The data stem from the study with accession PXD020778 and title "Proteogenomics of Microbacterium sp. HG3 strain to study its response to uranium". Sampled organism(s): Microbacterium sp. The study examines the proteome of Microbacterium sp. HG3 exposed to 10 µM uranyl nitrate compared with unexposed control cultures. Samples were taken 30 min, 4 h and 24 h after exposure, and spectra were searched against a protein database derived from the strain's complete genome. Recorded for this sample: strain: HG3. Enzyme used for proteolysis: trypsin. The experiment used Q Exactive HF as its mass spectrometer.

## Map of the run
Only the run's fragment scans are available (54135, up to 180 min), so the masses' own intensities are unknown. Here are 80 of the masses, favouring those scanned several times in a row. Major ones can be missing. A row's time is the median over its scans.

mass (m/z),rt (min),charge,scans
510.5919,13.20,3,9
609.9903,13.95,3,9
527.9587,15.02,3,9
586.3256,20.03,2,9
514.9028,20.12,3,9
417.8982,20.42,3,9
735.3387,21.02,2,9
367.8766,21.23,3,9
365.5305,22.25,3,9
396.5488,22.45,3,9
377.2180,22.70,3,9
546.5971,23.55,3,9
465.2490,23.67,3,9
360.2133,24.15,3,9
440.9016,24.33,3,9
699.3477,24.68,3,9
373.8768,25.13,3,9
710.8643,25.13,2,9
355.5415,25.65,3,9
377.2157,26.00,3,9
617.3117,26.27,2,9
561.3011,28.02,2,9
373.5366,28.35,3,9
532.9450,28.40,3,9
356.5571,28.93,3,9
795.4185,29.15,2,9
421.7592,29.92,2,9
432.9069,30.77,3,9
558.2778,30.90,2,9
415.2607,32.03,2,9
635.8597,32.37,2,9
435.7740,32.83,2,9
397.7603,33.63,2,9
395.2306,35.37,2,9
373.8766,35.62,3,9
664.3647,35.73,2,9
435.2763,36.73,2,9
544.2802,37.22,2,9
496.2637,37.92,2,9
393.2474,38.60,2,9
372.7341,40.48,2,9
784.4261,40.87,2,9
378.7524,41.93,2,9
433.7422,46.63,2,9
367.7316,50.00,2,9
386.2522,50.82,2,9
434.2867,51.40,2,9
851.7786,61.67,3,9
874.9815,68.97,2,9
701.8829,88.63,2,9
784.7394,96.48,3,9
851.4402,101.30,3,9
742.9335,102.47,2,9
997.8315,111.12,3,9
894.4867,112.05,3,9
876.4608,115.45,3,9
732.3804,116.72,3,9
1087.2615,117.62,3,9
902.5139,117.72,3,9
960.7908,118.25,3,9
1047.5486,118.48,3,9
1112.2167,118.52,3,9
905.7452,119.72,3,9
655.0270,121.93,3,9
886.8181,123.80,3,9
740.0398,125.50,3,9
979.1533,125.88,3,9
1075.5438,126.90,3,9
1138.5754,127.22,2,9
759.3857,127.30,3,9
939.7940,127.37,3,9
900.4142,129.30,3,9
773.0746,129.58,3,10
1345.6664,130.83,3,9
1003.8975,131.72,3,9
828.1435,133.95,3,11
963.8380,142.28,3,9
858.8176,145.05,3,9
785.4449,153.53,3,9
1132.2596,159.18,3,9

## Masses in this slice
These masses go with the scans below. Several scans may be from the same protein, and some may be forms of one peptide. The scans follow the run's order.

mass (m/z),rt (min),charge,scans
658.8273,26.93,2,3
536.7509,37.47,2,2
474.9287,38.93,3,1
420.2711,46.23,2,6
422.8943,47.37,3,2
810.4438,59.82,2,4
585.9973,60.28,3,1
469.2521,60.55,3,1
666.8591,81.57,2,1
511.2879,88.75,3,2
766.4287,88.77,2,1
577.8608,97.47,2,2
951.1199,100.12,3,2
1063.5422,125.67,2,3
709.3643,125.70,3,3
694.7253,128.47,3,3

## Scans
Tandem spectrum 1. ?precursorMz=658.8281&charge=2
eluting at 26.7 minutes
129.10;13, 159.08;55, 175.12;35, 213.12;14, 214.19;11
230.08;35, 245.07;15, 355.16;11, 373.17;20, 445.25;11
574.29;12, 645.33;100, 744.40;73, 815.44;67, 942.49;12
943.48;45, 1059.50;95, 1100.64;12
Best hit: TGVDEAVAEQAAR, 99%
Ion assignments:
- b2, 159.08
- y1, 175.12
- internal DE, 245.07
- b4-18, 355.16
- b4, 373.17
- y4, 445.25
- y5, 574.29
- y6, 645.33
- y7, 744.40
- y8, 815.44
- y10, 1059.50

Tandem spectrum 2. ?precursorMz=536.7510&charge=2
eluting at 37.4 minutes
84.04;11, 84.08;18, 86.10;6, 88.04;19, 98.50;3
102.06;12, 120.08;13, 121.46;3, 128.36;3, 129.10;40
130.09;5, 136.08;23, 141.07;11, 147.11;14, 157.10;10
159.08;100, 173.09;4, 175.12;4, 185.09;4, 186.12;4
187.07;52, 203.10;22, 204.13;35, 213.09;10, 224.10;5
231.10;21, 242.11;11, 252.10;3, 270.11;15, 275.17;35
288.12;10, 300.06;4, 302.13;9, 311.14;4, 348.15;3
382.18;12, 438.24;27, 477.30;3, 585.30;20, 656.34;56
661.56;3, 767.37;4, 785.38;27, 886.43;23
Best hit: DATEAFYAGK, 99%
Ion assignments:
- immonium E-18, 84.04
- immonium K-17, 84.08
- a1, 88.04
- immonium E, 102.06
- immonium F, 120.08
- y1-18, 129.10
- y1-17, 130.09
- immonium Y, 136.08
- y1, 147.11
- a2, 159.08
- internal AT, 173.09
- y2-18, 186.12
- b2, 187.07
- internal TE-28, 203.10
- y2, 204.13
- internal TE-18, 213.09
- internal TE, 231.10
- b3-18, 270.11
- y3, 275.17
- b3, 288.12
- internal FY, 311.14
- internal AFY, 382.18
- y4, 438.24
- y6, 656.34
- y7-18, 767.37
- y7, 785.38
- y8, 886.43

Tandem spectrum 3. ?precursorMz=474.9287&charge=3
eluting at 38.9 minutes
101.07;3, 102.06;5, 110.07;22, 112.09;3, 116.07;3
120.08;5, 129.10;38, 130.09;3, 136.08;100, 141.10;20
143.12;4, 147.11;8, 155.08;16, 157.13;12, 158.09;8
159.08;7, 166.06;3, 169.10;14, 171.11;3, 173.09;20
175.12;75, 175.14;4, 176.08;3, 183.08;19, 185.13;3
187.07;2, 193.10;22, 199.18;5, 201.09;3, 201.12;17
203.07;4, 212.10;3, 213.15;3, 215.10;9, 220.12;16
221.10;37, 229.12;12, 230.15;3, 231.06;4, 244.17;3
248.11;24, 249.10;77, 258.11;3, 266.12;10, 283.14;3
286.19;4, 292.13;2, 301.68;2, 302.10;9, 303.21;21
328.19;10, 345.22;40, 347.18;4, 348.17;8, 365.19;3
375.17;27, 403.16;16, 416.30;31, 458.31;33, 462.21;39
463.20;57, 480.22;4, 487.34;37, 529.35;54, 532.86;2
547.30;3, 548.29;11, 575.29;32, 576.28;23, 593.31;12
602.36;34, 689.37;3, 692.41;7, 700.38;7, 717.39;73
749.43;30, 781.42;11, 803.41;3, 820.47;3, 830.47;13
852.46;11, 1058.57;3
Best hit: QHVDLIDDALKR, 99%
Protein: Ribosome recycling factor (frr, A0ACD4B1T8, Microbacterium maritypicum)
Ion assignments:
- a1, 101.07
- immonium H, 110.07
- immonium R-17, 112.09
- internal AL-28, 157.13
- y1-17, 158.09
- internal DA-28, 159.08
- y1, 175.12
- internal AL, 185.13
- internal DA, 187.07
- internal DL-28, 201.12
- internal DD-28, 203.07
- internal VD, 215.10
- internal DL, 229.12
- internal DD, 231.06
- y4(2+), 244.17
- b2-18, 248.11
- b2-17, 249.10
- b2, 266.12
- y2-17, 286.19
- y5(2+), 301.68
- internal DDA, 302.10
- y2, 303.21
- b3-18, 347.18
- b3-17, 348.17
- b3, 365.19
- y3, 416.30
- b4-18, 462.21
- b4-17, 463.20
- b4, 480.22
- y4, 487.34
- b5-18, 575.29
- b5-17, 576.28
- b5, 593.31
- y5, 602.36
- y6, 717.39
- b7-18, 803.41
- y7, 830.47

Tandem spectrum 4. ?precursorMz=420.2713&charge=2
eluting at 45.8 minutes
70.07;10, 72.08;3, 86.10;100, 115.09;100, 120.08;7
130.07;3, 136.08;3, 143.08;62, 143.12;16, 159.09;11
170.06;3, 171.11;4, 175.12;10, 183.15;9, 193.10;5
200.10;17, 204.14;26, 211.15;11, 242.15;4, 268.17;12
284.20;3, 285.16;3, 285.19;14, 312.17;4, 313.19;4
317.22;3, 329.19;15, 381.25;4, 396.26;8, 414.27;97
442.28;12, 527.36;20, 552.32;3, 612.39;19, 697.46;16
Best hit: AAGLIPLGK, 99%
Protein: a variant or close relative of Glutamyl-tRNA(Gln) amidotransferase subunit A (gatA, A0AAJ5VE89, Microbacterium maritypicum)
Ion assignments:
- immonium P, 70.07
- immonium L/I, 86.10
- a2, 115.09
- b2, 143.08
- internal GL-28, 143.12
- internal GL, 171.11
- internal IP-28, 183.15
- b3, 200.10
- y2, 204.14
- internal IP, 211.15
- internal AGL, 242.15
- internal PLG, 268.17
- internal GLI, 284.20
- a4, 285.19
- b4, 313.19
- y3, 317.22
- internal GLIP, 381.25
- y4-18, 396.26
- y4, 414.27
- y5, 527.36
- y7, 697.46

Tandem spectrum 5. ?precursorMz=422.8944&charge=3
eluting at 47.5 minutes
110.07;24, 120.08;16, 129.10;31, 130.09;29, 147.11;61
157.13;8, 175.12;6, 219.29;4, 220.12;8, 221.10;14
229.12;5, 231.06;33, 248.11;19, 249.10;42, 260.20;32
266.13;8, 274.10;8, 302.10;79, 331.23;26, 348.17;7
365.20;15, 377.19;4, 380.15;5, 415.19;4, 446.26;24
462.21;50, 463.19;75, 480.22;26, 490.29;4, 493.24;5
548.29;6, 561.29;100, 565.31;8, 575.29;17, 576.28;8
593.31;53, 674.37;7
Relative to scan 3, the neutral mass is about 156.10 Da lighter. The peaks in common include scan 3's b2, b3, b4 and b5. Shifted by that mass: scan 3's y2 to 147.11 (y1 here), y3 to 260.20 (y2 here), y4 to 331.23 (y3 here), y5 to 446.26 (y4 here), y6 to 561.29 (y5 here).
Best hit: QHVDLIDDALK, 99%
Protein: Ribosome recycling factor (frr, A0ACD4B1T8, Microbacterium maritypicum)
Ion assignments:
- immonium H, 110.07
- y1-18, 129.10
- y1-17, 130.09
- y1, 147.11
- internal DL, 229.12
- internal DD, 231.06
- b2-18, 248.11
- b2-17, 249.10
- y2, 260.20
- b2, 266.13
- internal DDA, 302.10
- y3, 331.23
- b3-17, 348.17
- b3, 365.20
- internal IDDA, 415.19
- y4, 446.26
- b4-18, 462.21
- b4-17, 463.19
- b4, 480.22
- y5, 561.29
- a5, 565.31
- b5-18, 575.29
- b5-17, 576.28
- b5, 593.31
- y6, 674.37

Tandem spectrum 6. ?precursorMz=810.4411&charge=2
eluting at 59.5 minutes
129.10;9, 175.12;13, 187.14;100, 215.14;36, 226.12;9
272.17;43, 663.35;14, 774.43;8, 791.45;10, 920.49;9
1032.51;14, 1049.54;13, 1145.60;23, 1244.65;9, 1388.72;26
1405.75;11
Best hit: TIGSVLEETVYRPR, 90%
Ion assignments:
- y1, 175.12
- a2, 187.14
- b2, 215.14
- y2, 272.17
- y6-17, 774.43
- y6, 791.45
- y7, 920.49
- y8-17, 1032.51
- y8, 1049.54
- y9-17, 1145.60
- y10-17, 1244.65
- y12-17, 1388.72

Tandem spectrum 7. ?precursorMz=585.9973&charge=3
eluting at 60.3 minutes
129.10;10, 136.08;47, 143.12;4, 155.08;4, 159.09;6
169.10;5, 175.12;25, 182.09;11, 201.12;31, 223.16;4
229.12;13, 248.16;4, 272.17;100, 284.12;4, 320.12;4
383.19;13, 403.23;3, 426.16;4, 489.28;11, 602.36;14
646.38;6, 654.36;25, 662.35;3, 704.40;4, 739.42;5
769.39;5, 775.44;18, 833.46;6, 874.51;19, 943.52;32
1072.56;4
Best hit: LPVHVSAAVLDPAVDPR, 70% / IPVHVSAAVLDPAVDPR, 20%
Protein: Acetylxylan esterase (PWF71_05325, A0AAJ6AQ17, Microbacterium maritypicum)
Ion assignments (top candidate):
- internal PA, 169.10
- y1, 175.12
- internal LD-28, 201.12
- internal LD, 229.12
- y2, 272.17
- internal DPA, 284.12
- internal DPAV, 383.19
- y6, 654.36
- b7, 704.40
- y7, 769.39
- b8, 775.44
- b9, 874.51

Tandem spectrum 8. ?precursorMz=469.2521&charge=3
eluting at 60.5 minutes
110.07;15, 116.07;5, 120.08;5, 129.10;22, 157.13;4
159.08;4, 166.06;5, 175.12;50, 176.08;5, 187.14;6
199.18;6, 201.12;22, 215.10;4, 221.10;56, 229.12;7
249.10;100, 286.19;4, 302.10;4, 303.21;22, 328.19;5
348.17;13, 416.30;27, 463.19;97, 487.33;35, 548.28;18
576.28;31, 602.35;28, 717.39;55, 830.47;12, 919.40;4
Against scan 3, the neutral mass is about 17.03 Da lighter. Recurring here: scan 3's y1, y2, y3, y4, y5, y6 and y7. Shifted by that mass: scan 3's b2 to 249.10, b3 to 348.17, b4 to 463.19, b5 to 576.28.
Best hit: (pyro)-QHVDLIDDALKR, 99%
Protein: Ribosome recycling factor (frr, A0ACD4B1T8, Microbacterium maritypicum)
Ion assignments:
- immonium H, 110.07
- y1, 175.12
- internal DL-28, 201.12
- internal VD, 215.10
- a2, 221.10
- internal DL, 229.12
- b2, 249.10
- y2-17, 286.19
- internal DDA, 302.10
- y2, 303.21
- internal VDL, 328.19
- b3, 348.17
- y3, 416.30
- b4, 463.19
- y4, 487.33
- a5, 548.28
- b5, 576.28
- y5, 602.35
- y6, 717.39
- y7, 830.47

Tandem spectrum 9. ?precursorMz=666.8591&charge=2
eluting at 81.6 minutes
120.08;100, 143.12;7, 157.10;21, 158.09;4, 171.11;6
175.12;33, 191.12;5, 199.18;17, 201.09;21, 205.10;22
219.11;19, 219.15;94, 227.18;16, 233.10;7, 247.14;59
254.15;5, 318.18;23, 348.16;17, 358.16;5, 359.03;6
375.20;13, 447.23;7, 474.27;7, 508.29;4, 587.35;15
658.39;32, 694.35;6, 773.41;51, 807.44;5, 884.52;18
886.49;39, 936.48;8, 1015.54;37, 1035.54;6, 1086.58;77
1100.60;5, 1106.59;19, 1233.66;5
Best hit: VFAEIDALVAER, 99%
Protein: Trehalose 6-phosphate phosphatase (otsB, A0AAD3X4K7, Microbacterium maritypicum)
Ion assignments:
- immonium F, 120.08
- internal VA-28, 143.12
- y1-17, 158.09
- internal VA, 171.11
- y1, 175.12
- internal FA-28, 191.12
- internal AE, 201.09
- internal FA, 219.11
- a2, 219.15
- b2, 247.14
- b3, 318.18
- internal FAE, 348.16
- internal EID, 358.16
- y3, 375.20
- b4, 447.23
- y4, 474.27
- y5, 587.35
- y6, 658.39
- y7, 773.41
- y8, 886.49
- y9, 1015.54
- y10, 1086.58
- y11, 1233.66
Likely also present: LLAVELGEYGIR [z=2] - b2 227.18, y4 508.29, y6 694.35, y7 807.44, y8 936.48, y10 1106.59

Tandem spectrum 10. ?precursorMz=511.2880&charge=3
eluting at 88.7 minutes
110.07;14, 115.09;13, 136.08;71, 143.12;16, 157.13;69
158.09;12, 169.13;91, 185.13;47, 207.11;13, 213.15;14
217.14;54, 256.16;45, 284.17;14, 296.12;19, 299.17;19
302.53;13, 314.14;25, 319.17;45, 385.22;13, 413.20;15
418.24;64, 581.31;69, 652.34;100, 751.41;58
Best hit: LAALPDTVVAYVSGR, 99%
Protein: Trehalose 6-phosphate phosphatase (otsB, A0AAD3X4K7, Microbacterium maritypicum)
Ion assignments:
- immonium Y, 136.08
- a2, 157.13
- y1-17, 158.09
- b2, 185.13
- b3, 256.16
- internal PDT-18, 296.12
- internal PDT, 314.14
- y3, 319.17
- y4, 418.24
- y5, 581.31
- y6, 652.34
- y7, 751.41

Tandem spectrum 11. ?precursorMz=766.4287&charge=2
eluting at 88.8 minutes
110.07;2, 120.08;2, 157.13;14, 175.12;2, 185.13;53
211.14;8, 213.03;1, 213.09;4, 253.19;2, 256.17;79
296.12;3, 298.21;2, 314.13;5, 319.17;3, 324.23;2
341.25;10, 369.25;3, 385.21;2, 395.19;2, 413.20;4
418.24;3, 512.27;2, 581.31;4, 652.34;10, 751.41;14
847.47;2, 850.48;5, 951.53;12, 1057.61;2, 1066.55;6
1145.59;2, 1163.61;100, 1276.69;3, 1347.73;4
The same neutral mass as scan 10, at another charge and at about the same time. The peaks in common include that scan's b2, b3, y3, y4, y5, y6 and y7.
Best hit: LAALPDTVVAYVSGR, 99%
Protein: Trehalose 6-phosphate phosphatase (otsB, A0AAD3X4K7, Microbacterium maritypicum)
Ion assignments:
- a2, 157.13
- y1, 175.12
- b2, 185.13
- internal LP, 211.14
- internal PD, 213.09
- b3, 256.17
- internal PDT-18, 296.12
- internal PDT, 314.13
- y3, 319.17
- a4, 341.25
- b4, 369.25
- internal PDTV, 413.20
- y4, 418.24
- internal PDTVV, 512.27
- y5, 581.31
- y6, 652.34
- y7, 751.41
- y8, 850.48
- y9, 951.53
- y10, 1066.55
- y11-18, 1145.59
- y11, 1163.61
- y12, 1276.69
- y13, 1347.73

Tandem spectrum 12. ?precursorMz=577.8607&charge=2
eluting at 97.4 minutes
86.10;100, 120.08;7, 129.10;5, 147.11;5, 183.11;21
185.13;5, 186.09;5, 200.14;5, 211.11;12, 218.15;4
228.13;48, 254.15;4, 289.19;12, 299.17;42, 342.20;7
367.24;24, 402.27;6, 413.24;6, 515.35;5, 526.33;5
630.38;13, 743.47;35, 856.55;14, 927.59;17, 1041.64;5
Best hit: LNAILDLLAAK, 99%
Protein: DeoR/GlpR family DNA-binding transcription regulator (PWF71_00610, A0AAJ5VBH1, Microbacterium maritypicum)
Ion assignments:
- immonium L/I, 86.10
- y1-18, 129.10
- y1, 147.11
- internal AI, 185.13
- internal NA, 186.09
- a2, 200.14
- b2-17, 211.11
- y2, 218.15
- b2, 228.13
- y3, 289.19
- b3, 299.17
- internal ILD, 342.20
- y4, 402.27
- internal AILD, 413.24
- y5, 515.35
- y6, 630.38
- y7, 743.47
- y8, 856.55
- y9, 927.59
- y10, 1041.64

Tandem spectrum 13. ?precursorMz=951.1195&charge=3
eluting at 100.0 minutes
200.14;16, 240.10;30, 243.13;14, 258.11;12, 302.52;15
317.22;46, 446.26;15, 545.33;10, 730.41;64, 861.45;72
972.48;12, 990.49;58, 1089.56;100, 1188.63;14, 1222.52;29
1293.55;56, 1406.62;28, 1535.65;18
Best hit: MTTTSHFDSVDALEQVVEMGQVEGIK, 90%
Ion assignments:
- internal EQ-18, 240.10
- internal LE, 243.13
- internal EQ, 258.11
- y3, 317.22
- y4, 446.26
- y5, 545.33
- y7, 730.41
- y8, 861.45
- y9-18, 972.48
- y9, 990.49
- y10, 1089.56
- y11, 1188.63
- b11, 1222.52
- b12, 1293.55
- b13, 1406.62
- b14, 1535.65

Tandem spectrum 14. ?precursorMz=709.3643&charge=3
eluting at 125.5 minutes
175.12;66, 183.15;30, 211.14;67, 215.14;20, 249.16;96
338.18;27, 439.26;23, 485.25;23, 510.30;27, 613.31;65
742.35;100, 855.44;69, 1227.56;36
Best hit: YLPLIDAIGDAELEQFYR, 90%
Ion assignments:
- y1, 175.12
- internal LP-28, 183.15
- internal LP, 211.14
- a2, 249.16
- y2, 338.18
- internal PLID, 439.26
- y3, 485.25
- y4, 613.31
- y5, 742.35
- y6, 855.44
- y10, 1227.56

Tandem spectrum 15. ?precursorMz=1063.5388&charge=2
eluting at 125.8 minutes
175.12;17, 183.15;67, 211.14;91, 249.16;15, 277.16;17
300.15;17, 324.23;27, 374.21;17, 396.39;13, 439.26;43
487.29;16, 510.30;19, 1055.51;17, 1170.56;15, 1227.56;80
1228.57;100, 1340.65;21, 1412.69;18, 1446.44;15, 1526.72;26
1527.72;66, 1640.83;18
Best hit: YLPLIDAIGDAELEQFYR, 90%
Ion assignments:
- y1, 175.12
- a2, 249.16
- b2, 277.16
- internal IDA, 300.15
- internal LPL, 324.23
- b3, 374.21
- b4, 487.29
- y8, 1055.51
- y9, 1170.56
- y10, 1227.56
- y10 isotope, 1228.57
- y11, 1340.65
- y13, 1526.72

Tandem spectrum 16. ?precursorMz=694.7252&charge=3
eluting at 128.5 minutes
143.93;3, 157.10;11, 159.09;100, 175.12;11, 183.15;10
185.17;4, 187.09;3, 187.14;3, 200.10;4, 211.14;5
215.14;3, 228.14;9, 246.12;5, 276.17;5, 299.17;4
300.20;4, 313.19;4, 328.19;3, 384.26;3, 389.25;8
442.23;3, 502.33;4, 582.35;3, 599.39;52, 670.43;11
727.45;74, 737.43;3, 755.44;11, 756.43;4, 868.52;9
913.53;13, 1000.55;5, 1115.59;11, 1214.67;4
Best hit: VGAALETLLVDSWGAPLLTR, 99%
Protein: Glutamyl-tRNA(Gln) amidotransferase subunit A (gatA, A0AAJ5VE89, Microbacterium maritypicum)
Ion assignments:
- b2, 157.10
- immonium W, 159.09
- y1, 175.12
- internal PL-28, 183.15
- internal TL-28, 187.14
- internal GAA, 200.10
- internal PL, 211.14
- internal TL, 215.14
- b3, 228.14
- y2, 276.17
- b4, 299.17
- y5(2+), 300.20
- internal GAAL, 313.19
- internal LVD, 328.19
- y3, 389.25
- y4, 502.33
- y5-17, 582.35
- y5, 599.39
- y6, 670.43
- y7, 727.45
- b8-18, 737.43
- b8, 755.44
- b9, 868.52
- y8, 913.53
- y9, 1000.55
- y10, 1115.59
- y11, 1214.67

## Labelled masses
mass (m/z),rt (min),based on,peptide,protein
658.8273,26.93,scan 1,TGVDEAVAEQAAR,-
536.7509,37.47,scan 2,DATEAFYAGK,-
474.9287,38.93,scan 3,QHVDLIDDALKR,frr
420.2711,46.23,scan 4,AAGLIPLGK,a variant or close relative of gatA
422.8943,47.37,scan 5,QHVDLIDDALK,frr
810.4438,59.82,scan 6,TIGSVLEETVYRPR,-
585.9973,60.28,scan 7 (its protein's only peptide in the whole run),LPVHVSAAVLDPAVDPR (I or L uncertain),Acetylxylan esterase (A0AAJ6AQ17) (rests on one peptide)
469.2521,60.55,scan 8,(pyro)-QHVDLIDDALKR,frr
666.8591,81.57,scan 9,VFAEIDALVAER,otsB
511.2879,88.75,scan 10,LAALPDTVVAYVSGR,otsB
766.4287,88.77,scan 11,LAALPDTVVAYVSGR,otsB
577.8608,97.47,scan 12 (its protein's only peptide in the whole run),LNAILDLLAAK,DeoR/GlpR family DNA-binding transcription regulator (A0AAJ5VBH1) (rests on one peptide)
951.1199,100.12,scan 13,MTTTSHFDSVDALEQVVEMGQVEGIK,-
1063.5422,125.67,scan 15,YLPLIDAIGDAELEQFYR,-
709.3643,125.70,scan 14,YLPLIDAIGDAELEQFYR,-
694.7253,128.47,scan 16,VGAALETLLVDSWGAPLLTR,gatA

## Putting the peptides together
- Scans 3, 5 and 8: 2 peptides of Ribosome recycling factor (frr, A0ACD4B1T8, Microbacterium maritypicum). These scans cover residues 165-176 of its 184 residues.
- Scans 4 and 16: 2 peptides of Glutamyl-tRNA(Gln) amidotransferase subunit A (gatA, A0AAJ5VE89, Microbacterium maritypicum) or of its close relatives.
- Scans 9, 10 and 11: 2 peptides of Trehalose 6-phosphate phosphatase (otsB, A0AAD3X4K7, Microbacterium maritypicum). These scans cover residues 56-70 and 158-169 of its 265 residues.